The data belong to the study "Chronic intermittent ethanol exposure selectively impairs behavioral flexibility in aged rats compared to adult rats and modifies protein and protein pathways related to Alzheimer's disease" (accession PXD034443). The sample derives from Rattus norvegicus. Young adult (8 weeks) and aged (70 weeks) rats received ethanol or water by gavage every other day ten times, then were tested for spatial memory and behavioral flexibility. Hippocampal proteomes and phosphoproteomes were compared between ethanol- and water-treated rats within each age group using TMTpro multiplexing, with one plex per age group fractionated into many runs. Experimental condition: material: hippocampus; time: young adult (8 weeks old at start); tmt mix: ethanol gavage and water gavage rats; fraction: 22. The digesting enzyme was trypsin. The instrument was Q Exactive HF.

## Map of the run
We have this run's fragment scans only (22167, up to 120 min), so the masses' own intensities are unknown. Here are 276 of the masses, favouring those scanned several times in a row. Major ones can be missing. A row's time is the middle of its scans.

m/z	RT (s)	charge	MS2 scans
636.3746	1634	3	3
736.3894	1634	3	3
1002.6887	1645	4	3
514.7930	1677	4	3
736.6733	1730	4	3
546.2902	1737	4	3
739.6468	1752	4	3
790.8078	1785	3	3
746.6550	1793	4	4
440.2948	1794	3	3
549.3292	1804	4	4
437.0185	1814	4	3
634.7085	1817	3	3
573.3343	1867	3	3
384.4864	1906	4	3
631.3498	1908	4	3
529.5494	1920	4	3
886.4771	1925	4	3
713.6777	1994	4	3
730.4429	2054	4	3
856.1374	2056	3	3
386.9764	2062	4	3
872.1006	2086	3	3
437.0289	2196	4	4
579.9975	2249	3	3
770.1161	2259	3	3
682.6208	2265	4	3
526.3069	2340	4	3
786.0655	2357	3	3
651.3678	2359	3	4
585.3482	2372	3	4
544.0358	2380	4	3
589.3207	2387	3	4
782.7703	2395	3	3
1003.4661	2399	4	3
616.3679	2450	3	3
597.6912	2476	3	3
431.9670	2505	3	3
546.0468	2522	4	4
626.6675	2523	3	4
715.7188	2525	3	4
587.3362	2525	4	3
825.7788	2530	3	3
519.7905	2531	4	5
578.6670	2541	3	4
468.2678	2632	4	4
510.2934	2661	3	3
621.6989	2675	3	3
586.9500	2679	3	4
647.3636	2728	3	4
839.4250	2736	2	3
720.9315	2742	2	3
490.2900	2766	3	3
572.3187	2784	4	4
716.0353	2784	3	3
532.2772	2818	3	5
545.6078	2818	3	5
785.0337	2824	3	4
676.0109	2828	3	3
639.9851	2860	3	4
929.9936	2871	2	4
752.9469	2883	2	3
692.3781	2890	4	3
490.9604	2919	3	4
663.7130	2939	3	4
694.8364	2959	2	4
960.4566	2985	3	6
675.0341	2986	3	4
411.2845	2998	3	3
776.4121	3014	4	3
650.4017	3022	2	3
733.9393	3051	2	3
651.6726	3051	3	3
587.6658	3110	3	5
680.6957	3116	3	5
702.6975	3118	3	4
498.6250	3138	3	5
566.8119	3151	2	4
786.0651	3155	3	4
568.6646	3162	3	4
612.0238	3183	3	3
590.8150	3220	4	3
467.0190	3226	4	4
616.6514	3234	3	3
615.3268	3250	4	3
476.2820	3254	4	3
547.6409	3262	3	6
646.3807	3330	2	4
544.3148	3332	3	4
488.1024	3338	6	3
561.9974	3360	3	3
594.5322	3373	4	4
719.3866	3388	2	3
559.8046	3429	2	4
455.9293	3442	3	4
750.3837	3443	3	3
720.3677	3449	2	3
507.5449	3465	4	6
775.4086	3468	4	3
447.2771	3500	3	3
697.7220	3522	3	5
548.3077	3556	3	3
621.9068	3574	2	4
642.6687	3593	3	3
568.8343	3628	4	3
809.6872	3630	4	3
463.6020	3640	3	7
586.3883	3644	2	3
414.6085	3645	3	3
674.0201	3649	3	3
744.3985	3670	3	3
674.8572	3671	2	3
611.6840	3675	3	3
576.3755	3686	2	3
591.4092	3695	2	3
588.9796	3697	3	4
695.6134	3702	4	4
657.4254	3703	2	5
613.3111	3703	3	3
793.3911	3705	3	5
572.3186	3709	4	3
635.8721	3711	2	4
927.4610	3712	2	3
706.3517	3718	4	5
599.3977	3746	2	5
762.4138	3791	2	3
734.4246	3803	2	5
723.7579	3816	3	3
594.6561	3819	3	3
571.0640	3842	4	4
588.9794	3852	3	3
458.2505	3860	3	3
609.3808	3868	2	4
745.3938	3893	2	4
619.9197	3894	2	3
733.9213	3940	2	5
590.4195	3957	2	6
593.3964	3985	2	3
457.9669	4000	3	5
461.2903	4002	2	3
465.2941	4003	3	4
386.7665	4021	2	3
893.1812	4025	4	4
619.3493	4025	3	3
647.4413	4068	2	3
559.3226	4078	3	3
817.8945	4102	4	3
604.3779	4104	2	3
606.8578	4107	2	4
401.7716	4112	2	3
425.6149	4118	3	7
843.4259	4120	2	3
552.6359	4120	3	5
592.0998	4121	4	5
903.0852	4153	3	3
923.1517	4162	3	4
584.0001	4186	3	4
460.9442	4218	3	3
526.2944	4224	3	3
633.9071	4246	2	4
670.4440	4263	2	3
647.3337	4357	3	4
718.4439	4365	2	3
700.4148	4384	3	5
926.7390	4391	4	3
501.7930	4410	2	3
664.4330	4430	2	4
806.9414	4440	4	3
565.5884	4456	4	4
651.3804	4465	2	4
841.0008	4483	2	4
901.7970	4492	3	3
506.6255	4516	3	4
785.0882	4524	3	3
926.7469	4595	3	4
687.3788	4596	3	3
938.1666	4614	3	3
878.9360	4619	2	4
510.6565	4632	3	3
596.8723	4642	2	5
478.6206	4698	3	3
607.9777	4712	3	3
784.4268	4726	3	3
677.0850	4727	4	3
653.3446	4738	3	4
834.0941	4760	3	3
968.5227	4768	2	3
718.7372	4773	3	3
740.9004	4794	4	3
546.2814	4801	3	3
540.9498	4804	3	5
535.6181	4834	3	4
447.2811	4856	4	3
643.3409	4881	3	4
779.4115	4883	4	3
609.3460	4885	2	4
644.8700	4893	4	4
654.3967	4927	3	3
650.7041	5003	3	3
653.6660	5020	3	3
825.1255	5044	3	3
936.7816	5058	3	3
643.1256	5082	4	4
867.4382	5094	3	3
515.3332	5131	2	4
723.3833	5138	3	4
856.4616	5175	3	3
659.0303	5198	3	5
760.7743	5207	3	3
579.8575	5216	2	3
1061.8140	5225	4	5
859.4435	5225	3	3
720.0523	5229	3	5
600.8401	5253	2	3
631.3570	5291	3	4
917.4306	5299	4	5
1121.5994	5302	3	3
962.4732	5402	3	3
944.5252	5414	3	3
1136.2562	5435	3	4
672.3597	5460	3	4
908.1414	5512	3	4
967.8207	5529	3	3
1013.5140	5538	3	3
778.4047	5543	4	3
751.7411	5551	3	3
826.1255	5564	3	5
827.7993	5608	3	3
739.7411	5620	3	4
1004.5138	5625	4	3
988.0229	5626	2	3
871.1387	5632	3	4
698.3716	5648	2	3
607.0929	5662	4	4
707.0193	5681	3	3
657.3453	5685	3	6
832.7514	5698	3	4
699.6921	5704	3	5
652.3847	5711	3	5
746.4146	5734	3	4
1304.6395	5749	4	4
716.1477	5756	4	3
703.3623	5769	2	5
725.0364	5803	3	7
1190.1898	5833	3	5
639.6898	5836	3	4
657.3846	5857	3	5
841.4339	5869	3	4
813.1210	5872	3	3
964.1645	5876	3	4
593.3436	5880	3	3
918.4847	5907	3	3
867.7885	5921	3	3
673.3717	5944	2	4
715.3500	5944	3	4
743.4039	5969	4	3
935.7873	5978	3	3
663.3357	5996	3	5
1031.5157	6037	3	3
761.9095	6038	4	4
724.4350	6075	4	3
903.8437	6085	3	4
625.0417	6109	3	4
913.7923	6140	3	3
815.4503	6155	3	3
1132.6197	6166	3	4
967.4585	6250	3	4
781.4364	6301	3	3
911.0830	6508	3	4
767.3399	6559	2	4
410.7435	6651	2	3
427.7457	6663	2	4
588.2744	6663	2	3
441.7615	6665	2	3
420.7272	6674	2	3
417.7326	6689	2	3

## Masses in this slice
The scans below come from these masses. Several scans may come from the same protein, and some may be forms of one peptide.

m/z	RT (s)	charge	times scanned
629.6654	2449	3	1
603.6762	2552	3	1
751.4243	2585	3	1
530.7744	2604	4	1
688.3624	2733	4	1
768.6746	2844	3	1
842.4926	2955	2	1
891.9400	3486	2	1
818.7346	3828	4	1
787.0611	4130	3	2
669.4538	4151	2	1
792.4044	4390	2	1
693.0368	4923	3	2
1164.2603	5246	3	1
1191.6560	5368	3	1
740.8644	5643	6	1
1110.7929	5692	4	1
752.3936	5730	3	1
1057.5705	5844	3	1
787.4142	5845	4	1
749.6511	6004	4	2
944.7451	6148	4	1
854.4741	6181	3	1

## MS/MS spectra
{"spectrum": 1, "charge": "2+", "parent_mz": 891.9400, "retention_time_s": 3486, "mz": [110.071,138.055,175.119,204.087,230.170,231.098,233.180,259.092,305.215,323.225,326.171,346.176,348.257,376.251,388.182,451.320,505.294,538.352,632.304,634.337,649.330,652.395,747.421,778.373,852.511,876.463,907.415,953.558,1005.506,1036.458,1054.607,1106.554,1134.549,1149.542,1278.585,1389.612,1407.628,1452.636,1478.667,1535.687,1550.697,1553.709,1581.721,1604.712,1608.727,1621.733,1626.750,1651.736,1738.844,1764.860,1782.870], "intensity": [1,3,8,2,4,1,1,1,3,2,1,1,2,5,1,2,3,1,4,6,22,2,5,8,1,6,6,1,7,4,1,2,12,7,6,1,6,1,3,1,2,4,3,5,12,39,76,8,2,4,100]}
Sequence: (tmtpro)-AEELEEEPFTER (99%)
Annotation: 175.119 is y1, 305.215 is cleaved tag, 346.176 is int(PFT), 348.257 is a1, 376.251 is b1, 388.182 is y3-17, 505.294 is b2, 632.304 is y5-17, 634.337 is b3, 649.330 is y5, 747.421 is b4, 778.373 is y6, 876.463 is b5, 907.415 is y7, 1005.506 is b6, 1036.458 is y8, 1106.554 is a7, 1134.549 is b7, 1149.542 is y9, 1278.585 is y10, 1389.612 is y11-18, 1407.628 is y11, 1782.870 is precursor

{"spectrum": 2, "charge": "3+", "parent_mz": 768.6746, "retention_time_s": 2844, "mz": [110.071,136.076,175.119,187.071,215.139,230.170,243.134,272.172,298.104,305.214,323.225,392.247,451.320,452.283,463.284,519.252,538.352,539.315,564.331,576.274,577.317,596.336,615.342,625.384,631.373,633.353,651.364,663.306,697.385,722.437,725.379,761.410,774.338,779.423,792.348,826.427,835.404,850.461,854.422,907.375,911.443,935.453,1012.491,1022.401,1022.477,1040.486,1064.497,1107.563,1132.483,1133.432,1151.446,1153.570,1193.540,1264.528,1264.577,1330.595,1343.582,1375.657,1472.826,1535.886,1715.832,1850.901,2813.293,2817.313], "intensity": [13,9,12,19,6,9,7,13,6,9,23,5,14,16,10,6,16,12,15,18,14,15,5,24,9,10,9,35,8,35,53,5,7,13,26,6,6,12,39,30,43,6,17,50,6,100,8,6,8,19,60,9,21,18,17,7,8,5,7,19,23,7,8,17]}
Sequence: (tmtpro)-FSGEEGEIEDDESGTENR (99%)
Annotation: 175.119 is y1, 187.071 is int(GE), 215.139 is int(EI-28), 243.134 is int(EI), 305.214 is cleaved tag, 452.283 is b1, 519.252 is y4, 539.315 is b2, 576.274 is y5, 596.336 is b3, 663.306 is y6, 697.385 is a4, 725.379 is b4, 774.338 is y7-18, 792.348 is y7, 826.427 is a5, 854.422 is b5, 907.375 is y8, 911.443 is b6, 1012.491 is a7, 1022.401 is y9, 1022.477 is b7-18, 1040.486 is b7, 1133.432 is y10-18, 1151.446 is y10, 1153.570 is b8, 1264.528 is y11

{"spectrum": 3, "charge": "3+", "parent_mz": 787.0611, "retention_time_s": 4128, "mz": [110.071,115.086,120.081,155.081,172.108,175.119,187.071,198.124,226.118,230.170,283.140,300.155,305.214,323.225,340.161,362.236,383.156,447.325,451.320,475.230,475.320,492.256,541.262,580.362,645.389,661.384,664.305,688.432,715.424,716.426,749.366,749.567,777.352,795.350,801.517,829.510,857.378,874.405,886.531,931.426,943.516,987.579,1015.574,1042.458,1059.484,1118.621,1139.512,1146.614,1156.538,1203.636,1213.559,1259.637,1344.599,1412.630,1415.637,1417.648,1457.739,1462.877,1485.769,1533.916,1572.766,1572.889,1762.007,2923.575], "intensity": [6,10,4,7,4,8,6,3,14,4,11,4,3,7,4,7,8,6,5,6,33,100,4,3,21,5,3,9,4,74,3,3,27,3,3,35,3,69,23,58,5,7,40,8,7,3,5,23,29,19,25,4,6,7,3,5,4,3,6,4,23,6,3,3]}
Sequence: (tmtpro)-GLP(ox)GALGEMGPQGPP(ox)GDP(ox)GFR (75%)
Annotation: 120.081 is F immonium, 155.081 is int(GP), 175.119 is y1, 187.071 is int(GE), 198.124 is int(PQ-28), 226.118 is int(PQ), 283.140 is int(GPQ), 300.155 is int(LGE), 305.214 is cleaved tag, 340.161 is int(GPQG), 362.236 is b1, 383.156 is int(PP(ox)GD), 447.325 is a2, 475.230 is y4-17, 475.320 is b2, 492.256 is y4, 541.262 is int(P(ox)GALGE), 645.389 is b4, 664.305 is y6, 688.432 is a5, 716.426 is b5, 777.352 is y7, 801.517 is a6, 829.510 is b6, 857.378 is y8-17, 874.405 is y8, 886.531 is b7, 931.426 is y9, 987.579 is a8, 1015.574 is b8, 1042.458 is y10-17, 1059.484 is y10, 1118.621 is a9, 1139.512 is y11-17, 1146.614 is b9, 1156.538 is y11, 1203.636 is b10, 1213.559 is y12, 1344.599 is y13, 1485.769 is b13

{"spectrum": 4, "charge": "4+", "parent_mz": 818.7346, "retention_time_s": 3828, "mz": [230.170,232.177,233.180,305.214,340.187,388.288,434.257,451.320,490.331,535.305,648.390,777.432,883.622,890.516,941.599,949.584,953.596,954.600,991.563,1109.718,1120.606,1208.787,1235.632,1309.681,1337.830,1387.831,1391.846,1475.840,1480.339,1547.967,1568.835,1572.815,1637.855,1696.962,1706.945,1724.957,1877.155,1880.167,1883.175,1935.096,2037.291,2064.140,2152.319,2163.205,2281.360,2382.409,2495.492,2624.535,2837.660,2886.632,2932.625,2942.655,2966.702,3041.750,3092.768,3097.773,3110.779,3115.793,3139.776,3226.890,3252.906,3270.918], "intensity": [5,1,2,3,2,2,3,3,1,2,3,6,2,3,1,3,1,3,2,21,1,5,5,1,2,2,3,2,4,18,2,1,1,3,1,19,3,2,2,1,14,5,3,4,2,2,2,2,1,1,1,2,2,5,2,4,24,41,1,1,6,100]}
Sequence: (tmtpro)-ETIELTEDGK(tmtpro)PLEVPEK(tmtpro)K(tmtpro) (99%)
Annotation: 305.214 is cleaved tag, 340.187 is int(PLE), 434.257 is b1, 451.320 is y1, 535.305 is b2, 648.390 is b3, 777.432 is b4, 883.622 is y2, 890.516 is b5, 991.563 is b6, 1109.718 is y4, 1120.606 is b7, 1208.787 is y5, 1235.632 is b8, 1337.830 is y6, 1547.967 is y8, 1696.962 is a10, 1706.945 is b10-18, 1724.957 is b10, 1935.096 is b12, 2037.291 is y10, 2064.140 is b13, 2152.319 is y11, 2163.205 is b14, 2281.360 is y12, 2382.409 is y13, 2495.492 is y14, 2624.535 is y15

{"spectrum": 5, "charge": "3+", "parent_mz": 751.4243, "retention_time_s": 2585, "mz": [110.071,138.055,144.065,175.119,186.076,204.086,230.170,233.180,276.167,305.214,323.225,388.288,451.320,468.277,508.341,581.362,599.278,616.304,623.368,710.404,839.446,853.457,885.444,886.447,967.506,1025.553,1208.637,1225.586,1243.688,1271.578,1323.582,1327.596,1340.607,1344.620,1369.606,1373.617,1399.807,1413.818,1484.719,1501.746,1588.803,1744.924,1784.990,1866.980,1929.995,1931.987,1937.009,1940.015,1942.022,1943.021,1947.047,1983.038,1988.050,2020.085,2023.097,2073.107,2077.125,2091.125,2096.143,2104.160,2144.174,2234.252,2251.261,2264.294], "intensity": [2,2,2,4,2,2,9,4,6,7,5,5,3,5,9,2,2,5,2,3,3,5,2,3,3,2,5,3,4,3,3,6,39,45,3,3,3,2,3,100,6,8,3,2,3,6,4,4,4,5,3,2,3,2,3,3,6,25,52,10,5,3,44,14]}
Sequence: (tmtpro)-YLEEQK(tmtpro)TEN(deam)GK(tmtpro) (90%)
Annotation: 305.214 is cleaved tag, 451.320 is y1, 468.277 is b1, 508.341 is y2, 581.362 is b2, 623.368 is y3, 710.404 is b3, 839.446 is b4, 853.457 is y5, 967.506 is b5, 1399.807 is b6, 1413.818 is y7, 1744.924 is b9, 1784.990 is y10

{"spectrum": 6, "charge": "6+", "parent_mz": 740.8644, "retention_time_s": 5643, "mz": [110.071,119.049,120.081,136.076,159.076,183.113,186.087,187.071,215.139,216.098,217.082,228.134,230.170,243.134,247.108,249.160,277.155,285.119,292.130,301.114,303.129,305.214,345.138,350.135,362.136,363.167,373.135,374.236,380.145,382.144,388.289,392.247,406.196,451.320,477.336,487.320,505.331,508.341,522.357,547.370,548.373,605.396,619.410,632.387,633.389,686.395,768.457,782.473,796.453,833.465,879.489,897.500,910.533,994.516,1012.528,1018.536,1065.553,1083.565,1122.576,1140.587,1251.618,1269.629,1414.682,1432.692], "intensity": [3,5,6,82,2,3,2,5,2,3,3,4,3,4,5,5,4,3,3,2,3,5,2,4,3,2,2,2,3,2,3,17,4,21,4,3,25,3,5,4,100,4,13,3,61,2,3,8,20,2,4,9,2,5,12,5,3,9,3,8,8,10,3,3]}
Sequence: (tmtpro)-SIQYTDAGEYIC(cam)TASNTIGQDSQSMYLEVQYAPK(tmtpro) (90%)
Annotation: 136.076 is Y immonium, 159.076 is int(AS), 186.087 is int(GQ), 187.071 is int(DA), 215.139 is int(TI), 216.098 is int(NT), 217.082 is int(TD), 228.134 is int(VQ), 243.134 is int(LE), 249.160 is int(YI-28), 277.155 is int(YI), 285.119 is int(SNT-18), 292.130 is int(QY), 301.114 is int(GQD), 303.129 is int(SNT), 305.214 is cleaved tag, 345.138 is int(TDAG), 350.135 is int(GEY), 362.136 is int(YTD-18), 363.167 is int(QYA), 373.135 is int(DAGE), 380.145 is int(YTD), 382.144 is int(SMY), 392.247 is b1, 406.196 is int(EYI), 451.320 is y1, 477.336 is a2, 487.320 is b2-18, 505.331 is b2, 548.373 is y2, 605.396 is a3, 619.410 is y3, 633.389 is b3, 768.457 is a4, 782.473 is y4, 796.453 is b4, 879.489 is b5-18, 897.500 is b5, 910.533 is y5, 994.516 is b6-18, 1012.528 is b6, 1065.553 is b7-18, 1083.565 is b7, 1122.576 is b8-18, 1140.587 is b8, 1251.618 is b9-18, 1269.629 is b9, 1414.682 is b10-18, 1432.692 is b10

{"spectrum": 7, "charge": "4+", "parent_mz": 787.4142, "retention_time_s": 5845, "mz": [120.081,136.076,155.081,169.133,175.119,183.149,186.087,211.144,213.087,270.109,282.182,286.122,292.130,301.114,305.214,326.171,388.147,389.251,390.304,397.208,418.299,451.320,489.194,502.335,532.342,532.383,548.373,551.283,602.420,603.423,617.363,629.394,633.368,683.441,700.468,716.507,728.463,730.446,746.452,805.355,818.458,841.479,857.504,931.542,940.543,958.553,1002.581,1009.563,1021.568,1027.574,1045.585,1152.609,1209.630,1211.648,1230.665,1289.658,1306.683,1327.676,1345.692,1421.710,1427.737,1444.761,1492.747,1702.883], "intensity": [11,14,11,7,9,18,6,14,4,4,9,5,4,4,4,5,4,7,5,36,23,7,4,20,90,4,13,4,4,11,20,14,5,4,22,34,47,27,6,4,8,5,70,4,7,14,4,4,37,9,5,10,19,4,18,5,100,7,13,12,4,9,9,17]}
Sequence: (tmtpro)-INPVETSNADVPLADPGMYQLDITLR (99%)
Annotation: 136.076 is Y immonium, 155.081 is int(PG), 175.119 is y1, 183.149 is int(PL-28), 186.087 is int(NA), 211.144 is int(PL), 213.087 is int(DP), 270.109 is int(DPG), 282.182 is int(PLA), 286.122 is int(PGM), 292.130 is int(YQ), 301.114 is int(NAD), 305.214 is cleaved tag, 326.171 is int(PVE), 388.147 is int(SNAD), 389.251 is y3, 390.304 is a1, 397.208 is int(PLAD), 418.299 is b1, 502.335 is y4, 532.342 is b2, 551.283 is int(PLADPG), 617.363 is y5, 629.394 is b3, 700.468 is a4, 728.463 is b4, 730.446 is y6, 841.479 is y7-17, 857.504 is b5, 940.543 is b6-18, 958.553 is b6, 1021.568 is y8, 1027.574 is b7-18, 1045.585 is b7, 1152.609 is y9, 1209.630 is y10, 1230.665 is b9, 1289.658 is y11-17, 1306.683 is y11, 1327.676 is b10-18, 1345.692 is b10, 1421.710 is y12, 1427.737 is b11-17, 1444.761 is b11, 1492.747 is y13, 1702.883 is y15

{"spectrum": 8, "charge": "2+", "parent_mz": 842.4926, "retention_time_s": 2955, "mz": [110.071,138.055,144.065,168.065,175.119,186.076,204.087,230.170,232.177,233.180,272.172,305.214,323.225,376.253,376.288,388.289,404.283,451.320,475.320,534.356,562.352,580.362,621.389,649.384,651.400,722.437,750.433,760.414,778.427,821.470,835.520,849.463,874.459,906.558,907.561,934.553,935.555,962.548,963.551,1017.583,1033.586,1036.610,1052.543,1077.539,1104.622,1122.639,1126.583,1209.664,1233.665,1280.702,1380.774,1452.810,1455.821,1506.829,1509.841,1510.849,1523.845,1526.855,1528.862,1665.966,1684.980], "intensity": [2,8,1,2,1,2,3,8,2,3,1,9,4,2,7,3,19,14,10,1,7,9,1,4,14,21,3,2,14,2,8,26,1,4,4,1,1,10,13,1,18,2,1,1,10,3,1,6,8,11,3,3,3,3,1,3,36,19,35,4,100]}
Sequence: (tmtpro)-VASSEAIAAEK(tmtpro) (99%)
Annotation: 305.214 is cleaved tag, 376.288 is a1, 404.283 is b1, 451.320 is y1, 475.320 is b2, 534.356 is a3, 562.352 is b3, 580.362 is y2, 621.389 is a4, 649.384 is b4, 651.400 is y3, 722.437 is y4, 750.433 is a5, 760.414 is b5-18, 778.427 is b5, 821.470 is a6, 835.520 is y5, 849.463 is b6, 906.558 is y6, 934.553 is a7, 962.548 is b7, 1017.583 is y7-18, 1033.586 is b8, 1104.622 is b9, 1122.639 is y8, 1209.664 is y9, 1233.665 is b10, 1280.702 is y10

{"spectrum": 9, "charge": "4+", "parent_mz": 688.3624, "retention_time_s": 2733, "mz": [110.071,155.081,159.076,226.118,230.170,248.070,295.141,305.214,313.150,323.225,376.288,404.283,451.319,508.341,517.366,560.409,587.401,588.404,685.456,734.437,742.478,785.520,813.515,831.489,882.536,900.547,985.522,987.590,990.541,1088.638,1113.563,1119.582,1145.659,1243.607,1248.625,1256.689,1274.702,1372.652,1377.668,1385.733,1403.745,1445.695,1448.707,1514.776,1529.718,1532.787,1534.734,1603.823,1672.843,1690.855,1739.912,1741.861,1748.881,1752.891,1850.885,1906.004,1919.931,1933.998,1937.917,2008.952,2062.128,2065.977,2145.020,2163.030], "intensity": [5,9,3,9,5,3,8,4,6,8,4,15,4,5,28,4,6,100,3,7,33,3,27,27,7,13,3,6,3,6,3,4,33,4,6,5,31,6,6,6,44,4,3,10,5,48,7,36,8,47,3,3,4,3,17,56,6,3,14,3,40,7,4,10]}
Sequence: (tmtpro)-VLAPGASC(cam)SAEEEGTRPPEGK(tmtpro) (99%)
Annotation: 155.081 is int(PG), 159.076 is int(AS), 226.118 is int(APG), 248.070 is int(SC(cam)), 305.214 is cleaved tag, 313.150 is int(PGAS), 376.288 is a1, 404.283 is b1, 451.319 is y1, 508.341 is y2, 517.366 is b2, 560.409 is a3, 588.404 is b3, 685.456 is b4, 734.437 is y4, 742.478 is b5, 785.520 is a6, 813.515 is b6, 831.489 is y5, 882.536 is b7-18, 900.547 is b7, 987.590 is y6, 1088.638 is y7, 1145.659 is y8, 1256.689 is y9-18, 1274.702 is y9, 1385.733 is y10-18, 1403.745 is y10, 1514.776 is y11-18, 1532.787 is y11, 1603.823 is y12, 1672.843 is y13-18, 1690.855 is y13, 1850.885 is y14, 1919.931 is b16, 1937.917 is y15, 2008.952 is y16, 2065.977 is y17, 2145.020 is y18-18, 2163.030 is y18

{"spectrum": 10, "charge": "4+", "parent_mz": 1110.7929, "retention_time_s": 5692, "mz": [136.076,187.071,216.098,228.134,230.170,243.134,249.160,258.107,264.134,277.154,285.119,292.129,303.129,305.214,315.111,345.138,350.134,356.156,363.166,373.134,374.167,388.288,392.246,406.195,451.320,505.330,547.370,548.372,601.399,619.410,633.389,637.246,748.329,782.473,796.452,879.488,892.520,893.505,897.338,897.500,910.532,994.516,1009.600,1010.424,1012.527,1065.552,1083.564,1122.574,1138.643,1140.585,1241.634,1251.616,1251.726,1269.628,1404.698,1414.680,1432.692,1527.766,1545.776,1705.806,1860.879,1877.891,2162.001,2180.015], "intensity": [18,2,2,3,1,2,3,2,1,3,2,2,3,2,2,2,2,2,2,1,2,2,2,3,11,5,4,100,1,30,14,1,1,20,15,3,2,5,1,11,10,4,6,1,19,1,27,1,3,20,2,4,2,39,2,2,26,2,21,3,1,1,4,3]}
Same neutral mass as scan 6, in a different charge state. Shared peaks include that scan's b8, b9, b10, y1, y2, y3, y4 and y5.
Sequence: (tmtpro)-SIQYTDAGEYIC(cam)TASNTIGQDSQSMYLEVQYAPK(tmtpro) (99%)
Annotation: 136.076 is Y immonium, 187.071 is int(DA), 216.098 is int(NT), 228.134 is int(VQ), 243.134 is int(LE), 249.160 is int(YI-28), 258.107 is int(AGE), 264.134 is int(QY-28), 277.154 is int(YI), 285.119 is int(SNT-18), 292.129 is int(QY), 303.129 is int(SNT), 305.214 is cleaved tag, 345.138 is int(TDAG), 350.134 is int(GEY), 363.166 is int(QYA), 373.134 is int(DAGE), 374.167 is int(TASN), 392.246 is b1, 406.195 is int(EYI), 451.320 is y1, 505.330 is b2, 548.372 is y2, 601.399 is y3-18, 619.410 is y3, 633.389 is b3, 782.473 is y4, 796.452 is b4, 879.488 is b5-18, 893.505 is y5-17, 897.500 is b5, 910.532 is y5, 994.516 is b6-18, 1009.600 is y6, 1012.527 is b6, 1065.552 is b7-18, 1083.564 is b7, 1122.574 is b8-18, 1138.643 is y7, 1140.585 is b8, 1241.634 is a9, 1251.616 is b9-18, 1251.726 is y8, 1269.628 is b9, 1404.698 is a10, 1414.680 is b10-18, 1432.692 is b10, 1527.766 is b11-18, 1545.776 is b11, 1705.806 is b12, 1860.879 is b14-17, 1877.891 is b14, 2162.001 is b17-18, 2180.015 is b17

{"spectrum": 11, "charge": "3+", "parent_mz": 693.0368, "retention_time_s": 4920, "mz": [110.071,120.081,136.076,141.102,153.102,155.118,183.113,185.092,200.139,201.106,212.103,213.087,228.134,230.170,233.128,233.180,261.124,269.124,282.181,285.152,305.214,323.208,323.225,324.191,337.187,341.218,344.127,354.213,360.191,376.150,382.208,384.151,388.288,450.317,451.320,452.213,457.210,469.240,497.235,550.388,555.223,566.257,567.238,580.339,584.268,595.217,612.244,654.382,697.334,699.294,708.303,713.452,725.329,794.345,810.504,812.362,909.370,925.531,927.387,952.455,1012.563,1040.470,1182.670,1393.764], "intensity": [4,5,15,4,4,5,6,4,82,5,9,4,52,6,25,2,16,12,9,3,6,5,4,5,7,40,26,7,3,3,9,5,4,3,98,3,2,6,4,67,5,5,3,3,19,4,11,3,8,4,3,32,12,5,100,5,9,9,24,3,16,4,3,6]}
Sequence: NLIPMDPNGLSDPYVK(tmtpro) (99%)
Annotation: 136.076 is Y immonium, 185.092 is int(DP-28), 200.139 is a2, 212.103 is int(PN), 213.087 is int(DP), 228.134 is b2, 233.128 is int(PY-28), 261.124 is int(PY), 269.124 is int(PNG), 305.214 is cleaved tag, 323.208 is b3-18, 324.191 is b3-17, 341.218 is b3, 344.127 is int(PMD), 360.191 is int(PYV), 376.150 is int(DPY), 382.208 is int(PNGL), 384.151 is int(DPNG), 451.320 is y1, 457.210 is int(IPMD), 469.240 is int(PNGLS), 550.388 is y2, 555.223 is int(PMDPN), 584.268 is int(PNGLSD), 612.244 is int(PMDPNG), 713.452 is y3, 810.504 is y4, 925.531 is y5, 952.455 is b9, 1012.563 is y6, 1182.670 is y8, 1393.764 is y10

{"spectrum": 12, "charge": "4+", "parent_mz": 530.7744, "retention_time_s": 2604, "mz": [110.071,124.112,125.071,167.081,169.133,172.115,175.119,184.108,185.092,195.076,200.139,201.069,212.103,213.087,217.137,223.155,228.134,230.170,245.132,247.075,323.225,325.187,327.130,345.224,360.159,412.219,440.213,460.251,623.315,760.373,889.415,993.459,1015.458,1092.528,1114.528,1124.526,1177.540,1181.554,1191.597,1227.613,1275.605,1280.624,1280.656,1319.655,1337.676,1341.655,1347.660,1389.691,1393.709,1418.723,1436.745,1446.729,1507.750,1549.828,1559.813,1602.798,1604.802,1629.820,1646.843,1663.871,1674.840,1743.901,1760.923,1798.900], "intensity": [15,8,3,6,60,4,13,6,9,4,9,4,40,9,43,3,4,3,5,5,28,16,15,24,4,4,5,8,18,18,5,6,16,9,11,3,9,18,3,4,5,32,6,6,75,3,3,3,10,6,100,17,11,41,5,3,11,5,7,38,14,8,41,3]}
Sequence: (tmtpro)-IMDPNIVGSEHYDVAR (90%)
Annotation: 110.071 is H immonium, 175.119 is y1, 345.224 is y3, 460.251 is y4, 623.315 is y5, 760.373 is y6, 889.415 is y7, 1015.458 is y9-18, 1114.528 is y10-18, 1227.613 is y11-18, 1341.655 is y12-18

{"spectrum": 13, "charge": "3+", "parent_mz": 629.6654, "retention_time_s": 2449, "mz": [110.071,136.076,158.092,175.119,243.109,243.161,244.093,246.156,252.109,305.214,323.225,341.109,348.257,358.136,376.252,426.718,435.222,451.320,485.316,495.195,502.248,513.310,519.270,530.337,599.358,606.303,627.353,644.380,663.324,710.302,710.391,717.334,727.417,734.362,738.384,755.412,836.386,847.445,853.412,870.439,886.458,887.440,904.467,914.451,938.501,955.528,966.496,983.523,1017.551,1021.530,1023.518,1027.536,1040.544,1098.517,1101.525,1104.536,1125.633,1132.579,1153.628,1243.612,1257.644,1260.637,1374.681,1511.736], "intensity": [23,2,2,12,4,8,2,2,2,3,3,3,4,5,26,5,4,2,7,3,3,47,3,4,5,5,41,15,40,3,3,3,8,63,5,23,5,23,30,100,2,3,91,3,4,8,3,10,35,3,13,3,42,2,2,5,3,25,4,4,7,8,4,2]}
Sequence: (tmtpro)-AHNQDLGLAGSC(cam)LAR (99%)
Annotation: 110.071 is H immonium, 158.092 is y1-17, 175.119 is y1, 243.109 is int(NQ), 244.093 is int(QD), 246.156 is y2, 252.109 is int(HN), 305.214 is cleaved tag, 348.257 is a1, 358.136 is int(NQD), 376.252 is b1, 426.718 is b5-18^2, 485.316 is a2, 495.195 is int(HNQD), 502.248 is y4-17, 513.310 is b2, 519.270 is y4, 599.358 is a3, 606.303 is y5, 627.353 is b3, 663.324 is y6, 717.334 is y7-17, 727.417 is a4, 734.362 is y7, 738.384 is b4-17, 755.412 is b4, 847.445 is y8, 853.412 is b5-17, 870.439 is b5, 886.458 is y9-18, 887.440 is y9-17, 904.467 is y9, 955.528 is a6, 966.496 is b6-17, 983.523 is b6, 1017.551 is y10, 1023.518 is b7-17, 1040.544 is b7, 1125.633 is a8, 1132.579 is y11, 1153.628 is b8, 1243.612 is y12-17, 1260.637 is y12, 1374.681 is y13, 1511.736 is y14

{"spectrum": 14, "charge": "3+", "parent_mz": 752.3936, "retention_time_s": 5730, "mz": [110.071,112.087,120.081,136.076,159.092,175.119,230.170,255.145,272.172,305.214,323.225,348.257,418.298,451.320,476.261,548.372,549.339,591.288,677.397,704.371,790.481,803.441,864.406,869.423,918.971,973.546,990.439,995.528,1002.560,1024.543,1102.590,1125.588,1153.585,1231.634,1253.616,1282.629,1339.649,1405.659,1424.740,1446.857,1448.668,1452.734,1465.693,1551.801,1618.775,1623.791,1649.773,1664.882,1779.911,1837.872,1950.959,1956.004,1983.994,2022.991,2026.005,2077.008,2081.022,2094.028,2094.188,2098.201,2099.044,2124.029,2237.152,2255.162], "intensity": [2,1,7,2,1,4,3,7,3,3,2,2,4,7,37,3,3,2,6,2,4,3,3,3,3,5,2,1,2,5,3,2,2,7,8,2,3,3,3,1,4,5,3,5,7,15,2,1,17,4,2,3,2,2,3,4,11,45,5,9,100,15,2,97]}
Sequence: (tmtpro)-LMQIPDEEGIVIDGFPR, carrying a sodium ion in place of a proton (+21.982 Da) at an undetermined site (90%)
Annotation: 112.087 is R-17 immonium, 120.081 is F immonium, 175.119 is y1, 255.145 is y2-17, 272.172 is y2, 305.214 is cleaved tag, 418.298 is b1, 476.261 is y4, 549.339 is b2, 591.288 is y5, 677.397 is b3, 704.371 is y6, 790.481 is b4, 803.441 is y7, 973.546 is y9, 1024.543 is b6, 1102.590 is y10, 1125.588 is a7, 1153.585 is b7, 1231.634 is y11, 1282.629 is b8, 1339.649 is b9, 1424.740 is a10, 1448.668 is y13-17, 1452.734 is b10, 1465.693 is y13, 1551.801 is b11, 1664.882 is b12, 1779.911 is b13, 1837.872 is y16, 1956.004 is a15, 1983.994 is b15, 2255.162 is precursor

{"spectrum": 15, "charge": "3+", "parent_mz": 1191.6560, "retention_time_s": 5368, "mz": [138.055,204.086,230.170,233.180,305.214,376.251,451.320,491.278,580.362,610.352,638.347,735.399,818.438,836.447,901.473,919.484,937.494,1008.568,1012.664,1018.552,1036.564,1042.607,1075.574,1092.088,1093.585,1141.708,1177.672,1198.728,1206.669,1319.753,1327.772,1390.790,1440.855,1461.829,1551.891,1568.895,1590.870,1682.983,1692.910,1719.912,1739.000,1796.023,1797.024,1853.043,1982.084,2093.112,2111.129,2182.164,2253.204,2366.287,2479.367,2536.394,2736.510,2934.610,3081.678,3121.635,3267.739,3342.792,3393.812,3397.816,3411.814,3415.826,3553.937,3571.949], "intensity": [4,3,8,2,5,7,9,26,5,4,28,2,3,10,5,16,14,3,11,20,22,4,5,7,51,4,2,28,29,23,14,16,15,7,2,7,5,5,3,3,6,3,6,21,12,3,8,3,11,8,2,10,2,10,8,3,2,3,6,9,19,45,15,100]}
Sequence: (tmtpro)-ADFPTTVGLLAAEEGGGLELEGEK(tmtpro)EK(tmtpro) (99%)
Annotation: 305.214 is cleaved tag, 376.251 is b1, 451.320 is y1, 491.278 is b2, 580.362 is y2, 610.352 is a3, 638.347 is b3, 735.399 is b4, 818.438 is b5-18, 836.447 is b5, 919.484 is b6-18, 937.494 is b6, 1008.568 is a7, 1012.664 is y3, 1018.552 is b7-18, 1036.564 is b7, 1075.574 is b8-18, 1092.088 is y15^2, 1093.585 is b8, 1141.708 is y4, 1198.728 is y5, 1206.669 is b9, 1319.753 is b10, 1327.772 is y6, 1390.790 is b11, 1440.855 is y7, 1461.829 is b12, 1551.891 is y8-18, 1590.870 is b13, 1682.983 is y9, 1719.912 is b14, 1797.024 is y11

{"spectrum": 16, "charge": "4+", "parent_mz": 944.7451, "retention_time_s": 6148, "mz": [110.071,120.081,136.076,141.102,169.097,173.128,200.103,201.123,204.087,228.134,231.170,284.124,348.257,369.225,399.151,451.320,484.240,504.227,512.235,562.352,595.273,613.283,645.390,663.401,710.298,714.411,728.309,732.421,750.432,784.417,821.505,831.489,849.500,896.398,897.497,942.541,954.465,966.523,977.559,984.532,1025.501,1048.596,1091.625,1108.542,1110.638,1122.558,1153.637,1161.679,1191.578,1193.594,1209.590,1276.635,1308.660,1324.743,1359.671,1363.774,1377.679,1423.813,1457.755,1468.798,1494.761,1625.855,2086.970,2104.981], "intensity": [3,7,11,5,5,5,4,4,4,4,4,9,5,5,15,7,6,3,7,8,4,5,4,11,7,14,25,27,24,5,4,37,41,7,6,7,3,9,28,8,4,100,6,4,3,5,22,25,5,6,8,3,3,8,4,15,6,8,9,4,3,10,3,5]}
Sequence: (tmtpro)-GSITSVQAIYVPADDLTDPAPATTFAHLDATTVL (90%)
Annotation: 110.071 is H immonium, 120.081 is F immonium, 136.076 is Y immonium, 141.102 is int(PA-28), 169.097 is int(PA), 173.128 is int(SI-28), 200.103 is int(QA), 201.123 is int(SI), 228.134 is int(VQ), 231.170 is y2, 284.124 is int(PAD), 399.151 is int(PADD), 512.235 is int(PADDL), 562.352 is b3, 613.283 is int(PADDLT), 645.390 is b4-18, 663.401 is b4, 732.421 is y7, 750.432 is b5, 821.505 is a6, 831.489 is b6-18, 849.500 is b6, 977.559 is b7, 1048.596 is b8, 1161.679 is b9, 1324.743 is b10, 1423.813 is b11, 1457.755 is y14, 1625.855 is y16

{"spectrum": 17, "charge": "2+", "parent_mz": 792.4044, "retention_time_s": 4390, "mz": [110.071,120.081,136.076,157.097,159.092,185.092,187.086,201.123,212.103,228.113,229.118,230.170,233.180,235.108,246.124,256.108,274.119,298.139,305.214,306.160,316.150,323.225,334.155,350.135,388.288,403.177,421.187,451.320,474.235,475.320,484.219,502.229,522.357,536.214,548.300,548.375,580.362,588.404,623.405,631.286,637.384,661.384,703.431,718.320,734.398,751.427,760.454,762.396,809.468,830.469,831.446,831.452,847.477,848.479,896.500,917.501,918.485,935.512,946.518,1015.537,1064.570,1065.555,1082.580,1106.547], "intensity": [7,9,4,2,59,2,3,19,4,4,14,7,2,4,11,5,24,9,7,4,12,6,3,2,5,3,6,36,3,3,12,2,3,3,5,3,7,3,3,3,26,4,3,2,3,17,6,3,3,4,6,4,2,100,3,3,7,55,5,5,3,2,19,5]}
Sequence: DISWFSPNGEK(tmtpro) (99%)
Annotation: 120.081 is F immonium, 157.097 is int(SP-28), 159.092 is W immonium, 185.092 is int(SP), 201.123 is a2, 212.103 is int(PN), 229.118 is b2, 235.108 is int(FS), 246.124 is int(SW-28), 256.108 is int(SW-18), 274.119 is int(SW), 298.139 is b3-18, 305.214 is cleaved tag, 306.160 is int(WF-28), 316.150 is b3, 334.155 is int(WF), 403.177 is int(SWF-18), 421.187 is int(SWF), 451.320 is y1, 474.235 is a4, 484.219 is b4-18, 502.229 is b4, 580.362 is y2, 631.286 is b5-18, 637.384 is y3, 718.320 is b6-18, 734.398 is y4-17, 751.427 is y4, 830.469 is y5-18, 831.452 is y5-17, 848.479 is y5, 917.501 is y6-18, 918.485 is y6-17, 935.512 is y6, 1064.570 is y7-18, 1065.555 is y7-17, 1082.580 is y7

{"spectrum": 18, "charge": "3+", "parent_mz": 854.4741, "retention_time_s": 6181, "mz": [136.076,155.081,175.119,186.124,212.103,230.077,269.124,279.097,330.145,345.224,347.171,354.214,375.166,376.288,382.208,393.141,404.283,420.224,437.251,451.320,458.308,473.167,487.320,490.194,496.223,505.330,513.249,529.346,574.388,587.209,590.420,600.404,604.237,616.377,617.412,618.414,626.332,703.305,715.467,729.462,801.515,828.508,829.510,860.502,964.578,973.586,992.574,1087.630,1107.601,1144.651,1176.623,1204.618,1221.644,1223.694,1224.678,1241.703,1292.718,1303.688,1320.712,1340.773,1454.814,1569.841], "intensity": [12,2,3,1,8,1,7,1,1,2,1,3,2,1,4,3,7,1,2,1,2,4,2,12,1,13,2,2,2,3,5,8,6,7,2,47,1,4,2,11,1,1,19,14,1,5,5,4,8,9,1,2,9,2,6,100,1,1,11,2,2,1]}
Sequence: (tmtpro)-VTLPNYDNVPGNLMLSALGLR (99%)
Annotation: 136.076 is Y immonium, 155.081 is int(PG), 175.119 is y1, 212.103 is int(PN), 230.077 is int(DN), 269.124 is int(PGN), 279.097 is int(YD), 345.224 is y3, 375.166 is int(PNY), 376.288 is a1, 382.208 is int(PGNL), 393.141 is int(NYD), 404.283 is b1, 458.308 is y4, 487.320 is b2-18, 490.194 is int(PNYD), 505.330 is b2, 513.249 is int(PGNLM), 529.346 is y5, 590.420 is a3, 600.404 is b3-18, 604.237 is int(PNYDN), 616.377 is y6, 618.414 is b3, 626.332 is int(PGNLML), 703.305 is int(PNYDNV), 715.467 is b4, 729.462 is y7, 801.515 is a5, 829.510 is b5, 860.502 is y8, 964.578 is a6, 973.586 is y9, 992.574 is b6, 1087.630 is y10, 1107.601 is b7, 1144.651 is y11, 1204.618 is b8-17, 1221.644 is b8, 1223.694 is y12-18, 1224.678 is y12-17, 1241.703 is y12, 1292.718 is a9, 1303.688 is b9-17, 1320.712 is b9, 1340.773 is y13, 1454.814 is y14, 1569.841 is y15

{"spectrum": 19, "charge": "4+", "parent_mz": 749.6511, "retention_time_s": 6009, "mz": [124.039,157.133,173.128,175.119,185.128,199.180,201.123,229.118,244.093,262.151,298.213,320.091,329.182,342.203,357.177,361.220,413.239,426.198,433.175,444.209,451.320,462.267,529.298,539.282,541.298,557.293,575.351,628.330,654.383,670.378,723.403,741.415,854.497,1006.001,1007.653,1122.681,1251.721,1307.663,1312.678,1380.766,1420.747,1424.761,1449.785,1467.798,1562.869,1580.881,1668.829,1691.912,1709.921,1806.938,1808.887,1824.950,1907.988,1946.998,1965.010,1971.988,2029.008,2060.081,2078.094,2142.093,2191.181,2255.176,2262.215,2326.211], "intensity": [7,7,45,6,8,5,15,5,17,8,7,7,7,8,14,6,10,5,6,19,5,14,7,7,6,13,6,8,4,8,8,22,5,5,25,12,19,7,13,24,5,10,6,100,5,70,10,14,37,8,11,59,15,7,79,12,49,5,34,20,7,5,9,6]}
Sequence: SLQDIIAILGM(ox)DELSEEDK(tmtpro)LTVSR (99%)
Annotation: 157.133 is int(IA-28), 173.128 is a2, 175.119 is y1, 185.128 is int(IA), 201.123 is b2, 229.118 is int(DI), 244.093 is int(QD), 262.151 is y2, 298.213 is int(IIA), 320.091 is int(GM(ox)D), 329.182 is b3, 342.203 is int(DII), 357.177 is int(LQD), 361.220 is y3, 413.239 is int(DIIA), 426.198 is b4-18, 433.175 is int(LGM(ox)D), 444.209 is b4, 462.267 is y4, 529.298 is a5, 539.282 is b5-18, 557.293 is b5, 575.351 is y5, 670.378 is b6, 723.403 is b7-18, 741.415 is b7, 854.497 is b8, 1006.001 is y15-18^2, 1007.653 is y6, 1122.681 is y7, 1251.721 is y8, 1380.766 is y9, 1449.785 is y10-18, 1467.798 is y10, 1562.869 is y11-18, 1580.881 is y11, 1691.912 is y12-18, 1709.921 is y12, 1806.938 is y13-18, 1824.950 is y13, 1907.988 is y14-64, 1965.010 is y15-64, 1971.988 is y14, 2029.008 is y15, 2078.094 is y16-64, 2142.093 is y16, 2191.181 is y17-64, 2255.176 is y17, 2262.215 is y18-64, 2326.211 is y18

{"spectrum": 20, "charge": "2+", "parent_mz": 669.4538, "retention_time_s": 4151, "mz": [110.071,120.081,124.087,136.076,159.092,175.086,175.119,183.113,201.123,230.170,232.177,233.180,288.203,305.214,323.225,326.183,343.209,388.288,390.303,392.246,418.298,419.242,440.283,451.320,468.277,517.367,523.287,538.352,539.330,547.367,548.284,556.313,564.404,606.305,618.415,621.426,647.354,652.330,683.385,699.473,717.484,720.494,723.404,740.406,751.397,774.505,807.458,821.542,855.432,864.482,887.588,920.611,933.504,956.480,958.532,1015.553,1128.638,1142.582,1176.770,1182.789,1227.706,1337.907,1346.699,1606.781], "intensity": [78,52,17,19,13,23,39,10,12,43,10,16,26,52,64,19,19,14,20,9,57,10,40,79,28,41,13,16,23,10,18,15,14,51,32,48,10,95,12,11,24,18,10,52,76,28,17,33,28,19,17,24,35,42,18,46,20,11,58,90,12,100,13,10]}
Sequence: (tmtpro)-LVTVGIK(tmtpro) (99%)
Annotation: 305.214 is cleaved tag, 390.303 is a1, 418.298 is b1, 451.320 is y1, 517.367 is b2, 564.404 is y2, 618.415 is b3, 621.426 is y3, 699.473 is b4-18, 717.484 is b4, 720.494 is y4, 774.505 is b5, 821.542 is y5, 887.588 is b6, 920.611 is y6, 1337.907 is precursor
Looks chimeric with: (tmtpro)-SMEVLSVTDGGSPVPAR (3+), giving 175.119 is y1, 343.209 is y3, 523.287 is b2, 539.330 is y5, 652.330 is b3, 683.385 is y7, 740.406 is y8, 751.397 is b4, 855.432 is y9, 864.482 is b5, 956.480 is y10, 1142.582 is y12

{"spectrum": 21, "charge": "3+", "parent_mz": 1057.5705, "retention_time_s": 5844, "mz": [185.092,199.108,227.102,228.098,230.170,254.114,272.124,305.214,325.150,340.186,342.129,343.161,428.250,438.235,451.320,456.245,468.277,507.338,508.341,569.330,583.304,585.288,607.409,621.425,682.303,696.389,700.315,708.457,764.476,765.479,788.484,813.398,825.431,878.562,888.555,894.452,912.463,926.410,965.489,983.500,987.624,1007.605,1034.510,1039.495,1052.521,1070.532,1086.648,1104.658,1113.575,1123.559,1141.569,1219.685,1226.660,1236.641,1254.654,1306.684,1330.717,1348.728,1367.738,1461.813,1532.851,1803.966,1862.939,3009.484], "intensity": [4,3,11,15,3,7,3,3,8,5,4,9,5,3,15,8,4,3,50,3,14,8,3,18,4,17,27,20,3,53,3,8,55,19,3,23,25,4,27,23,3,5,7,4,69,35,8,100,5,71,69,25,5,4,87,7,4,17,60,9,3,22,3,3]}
Sequence: (tmtpro)-YDLESASAILPSSALEDPELGSLGK(tmtpro) (99%)
Annotation: 185.092 is int(PS), 199.108 is int(PE-28), 227.102 is int(PE), 254.114 is int(PSS-18), 272.124 is int(PSS), 305.214 is cleaved tag, 340.186 is int(PEL), 342.129 is int(EDP), 343.161 is int(PSSA), 451.320 is y1, 456.245 is int(PSSAL), 468.277 is b1, 508.341 is y2, 583.304 is b2, 585.288 is int(PSSALE), 621.425 is y3, 696.389 is b3, 708.457 is y4, 765.479 is y5, 825.431 is b4, 878.562 is y6, 894.452 is b5-18, 912.463 is b5, 965.489 is b6-18, 983.500 is b6, 1007.605 is y7, 1052.521 is b7-18, 1070.532 is b7, 1086.648 is y8-18, 1104.658 is y8, 1113.575 is a8, 1123.559 is b8-18, 1141.569 is b8, 1219.685 is y9, 1226.660 is a9, 1236.641 is b9-18, 1254.654 is b9, 1330.717 is y10-18, 1348.728 is y10, 1367.738 is b10, 1461.813 is y11, 1532.851 is y12, 1803.966 is y15

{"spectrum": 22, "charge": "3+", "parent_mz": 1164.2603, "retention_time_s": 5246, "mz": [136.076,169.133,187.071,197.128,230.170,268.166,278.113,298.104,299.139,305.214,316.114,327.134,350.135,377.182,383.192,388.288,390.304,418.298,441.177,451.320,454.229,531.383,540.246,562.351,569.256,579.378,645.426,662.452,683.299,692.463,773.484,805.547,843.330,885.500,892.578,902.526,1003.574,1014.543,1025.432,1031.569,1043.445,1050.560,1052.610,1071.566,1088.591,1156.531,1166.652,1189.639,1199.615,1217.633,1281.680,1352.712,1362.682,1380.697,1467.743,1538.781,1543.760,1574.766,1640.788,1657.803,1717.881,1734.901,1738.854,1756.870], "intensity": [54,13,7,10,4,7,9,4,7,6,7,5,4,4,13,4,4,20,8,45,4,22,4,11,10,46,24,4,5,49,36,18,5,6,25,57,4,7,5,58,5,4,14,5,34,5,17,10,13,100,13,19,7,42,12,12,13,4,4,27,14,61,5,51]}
Sequence: (tmtpro)-LLNQEEGEYYNVPVADADNC(cam)SLLQK(tmtpro) (99%)
Annotation: 136.076 is Y immonium, 169.133 is int(VP-28), 187.071 is int(EG), 197.128 is int(VP), 268.166 is int(PVA), 278.113 is int(YN), 298.104 is int(EEG-18), 299.139 is int(YY-28), 305.214 is cleaved tag, 316.114 is int(EEG), 327.134 is int(YY), 350.135 is int(GEY), 377.182 is int(YNV), 383.192 is int(PVAD), 390.304 is a1, 418.298 is b1, 441.177 is int(YYN), 451.320 is y1, 454.229 is int(PVADA), 531.383 is b2, 540.246 is int(YYNV), 562.351 is y2-17, 569.256 is int(PVADAD), 579.378 is y2, 645.426 is b3, 692.463 is y3, 773.484 is b4, 805.547 is y4, 885.500 is b5-17, 892.578 is y5, 902.526 is b5, 1003.574 is a6, 1014.543 is b6-17, 1031.569 is b6, 1052.610 is y6, 1071.566 is b7-17, 1088.591 is b7, 1166.652 is y7, 1189.639 is a8, 1199.615 is b8-18, 1217.633 is b8, 1281.680 is y8, 1352.712 is y9, 1362.682 is b9-18, 1380.697 is b9, 1467.743 is y10, 1538.781 is y11, 1543.760 is b10, 1640.788 is b11-17, 1657.803 is b11, 1717.881 is y13-17, 1734.901 is y13, 1738.854 is b12-18, 1756.870 is b12

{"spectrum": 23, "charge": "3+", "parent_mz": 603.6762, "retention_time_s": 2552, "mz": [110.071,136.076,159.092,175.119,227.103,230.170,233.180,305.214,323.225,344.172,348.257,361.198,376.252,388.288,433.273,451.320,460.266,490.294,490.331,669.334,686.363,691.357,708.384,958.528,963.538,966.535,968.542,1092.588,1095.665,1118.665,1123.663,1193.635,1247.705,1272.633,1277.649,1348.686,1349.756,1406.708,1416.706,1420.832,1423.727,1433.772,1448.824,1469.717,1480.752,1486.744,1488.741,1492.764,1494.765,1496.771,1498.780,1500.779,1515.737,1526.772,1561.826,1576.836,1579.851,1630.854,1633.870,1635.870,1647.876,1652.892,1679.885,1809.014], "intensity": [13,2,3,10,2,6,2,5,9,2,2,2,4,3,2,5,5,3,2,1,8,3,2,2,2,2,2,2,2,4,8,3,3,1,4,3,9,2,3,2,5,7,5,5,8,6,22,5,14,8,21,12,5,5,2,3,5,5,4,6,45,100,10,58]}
Sequence: (tmtpro)-AGEEK(tmtpro)PEVWR (99%)
Annotation: 159.092 is W immonium, 175.119 is y1, 305.214 is cleaved tag, 344.172 is y2-17, 348.257 is a1, 361.198 is y2, 376.252 is b1, 433.273 is b2, 460.266 is y3, 669.334 is y5-17, 686.363 is y5, 691.357 is b4, 708.384 is y9-18^2, 1095.665 is a5, 1118.665 is y6, 1123.663 is b5, 1247.705 is y7, 1349.756 is b7, 1420.832 is a8, 1433.772 is y9, 1448.824 is b8, 1809.014 is precursor

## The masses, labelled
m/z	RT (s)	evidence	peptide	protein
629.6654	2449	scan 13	(tmtpro)-AHNQDLGLAGSC(cam)LAR	Col4a2
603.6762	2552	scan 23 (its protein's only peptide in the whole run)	(tmtpro)-AGEEK(tmtpro)PEVWR	KIAA1671 homolog (A0A0G2JZ88) (rests on one peptide)
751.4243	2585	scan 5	(tmtpro)-YLEEQK(tmtpro)TEN(deam)GK(tmtpro)	Thrap3
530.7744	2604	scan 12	(tmtpro)-IMDPNIVGSEHYDVAR	Atp5f1b
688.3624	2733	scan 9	(tmtpro)-VLAPGASC(cam)SAEEEGTRPPEGK(tmtpro)	Rab11fip5
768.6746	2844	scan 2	(tmtpro)-FSGEEGEIEDDESGTENR	Thrap3
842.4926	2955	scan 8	(tmtpro)-VASSEAIAAEK(tmtpro)	Rab11fip5
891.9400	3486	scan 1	(tmtpro)-AEELEEEPFTER	Thrap3
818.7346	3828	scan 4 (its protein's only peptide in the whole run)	(tmtpro)-ETIELTEDGK(tmtpro)PLEVPEK(tmtpro)K(tmtpro)	Slc17a6 (rests on one peptide)
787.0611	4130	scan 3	(tmtpro)-GLP(ox)GALGEMGPQGPP(ox)GDP(ox)GFR (uncertain)	Col4a2, if the peptide is right
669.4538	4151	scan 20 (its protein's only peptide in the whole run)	(tmtpro)-LVTVGIK(tmtpro)	Eml6 (rests on one peptide)
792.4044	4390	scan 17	DISWFSPNGEK(tmtpro)	Ncam1
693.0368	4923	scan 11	NLIPMDPNGLSDPYVK(tmtpro)	Prkcg (or a close relative)
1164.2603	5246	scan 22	(tmtpro)-LLNQEEGEYYNVPVADADNC(cam)SLLQK(tmtpro)	Prkcg
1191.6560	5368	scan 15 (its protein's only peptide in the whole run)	(tmtpro)-ADFPTTVGLLAAEEGGGLELEGEK(tmtpro)EK(tmtpro)	Actl6b (rests on one peptide)
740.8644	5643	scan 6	(tmtpro)-SIQYTDAGEYIC(cam)TASNTIGQDSQSMYLEVQYAPK(tmtpro)	Ncam1
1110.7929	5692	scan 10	(tmtpro)-SIQYTDAGEYIC(cam)TASNTIGQDSQSMYLEVQYAPK(tmtpro)	Ncam1
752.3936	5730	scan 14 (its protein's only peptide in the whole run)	(tmtpro)-LMQIPDEEGIVIDGFPR and a sodium ion in place of a proton (+21.982 Da), position not fixed by the fragments	Ak5 (rests on one peptide)
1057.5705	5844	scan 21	(tmtpro)-YDLESASAILPSSALEDPELGSLGK(tmtpro)	Rab11fip5
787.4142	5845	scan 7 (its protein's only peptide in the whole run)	(tmtpro)-INPVETSNADVPLADPGMYQLDITLR	Mctp1 (rests on one peptide)
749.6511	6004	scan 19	SLQDIIAILGM(ox)DELSEEDK(tmtpro)LTVSR	Atp5f1b
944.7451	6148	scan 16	(tmtpro)-GSITSVQAIYVPADDLTDPAPATTFAHLDATTVL	Atp5f1b
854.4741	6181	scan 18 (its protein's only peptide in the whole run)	(tmtpro)-VTLPNYDNVPGNLMLSALGLR	Clip3 (rests on one peptide)

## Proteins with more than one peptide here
- Scans 1, 2 and 5: 3 peptides of Thyroid hormone receptor-associated protein 3 (Thrap3, Q5M7V8). These scans cover residues 348-358, 482-493 and 923-940 of its 951 residues.
- Scans 6, 10 and 17: 2 peptides of Neural cell adhesion molecule 1 (Ncam1, P13596). These scans cover residues 51-61 and 385-418 of its 858 residues.
- Scans 8, 9 and 21: 3 peptides of Rab11 family-interacting protein 5 (Rab11fip5, A0A0G2K1W1). These scans cover residues 203-227, 411-431 and 440-450 of its 1317 residues.
- Scans 11 and 22: 2 peptides of Protein kinase C gamma type (Prkcg, P63319). These scans cover residues 182-197 and 277-301 of its 697 residues. 1 of the peptides could also come from a close relative.
- Scans 12, 16 and 19: 3 peptides of ATP synthase F(1) complex catalytic subunit beta, mitochondrial (Atp5f1b, P10719). These scans cover residues 352-385, 407-422 and 433-456 of its 529 residues.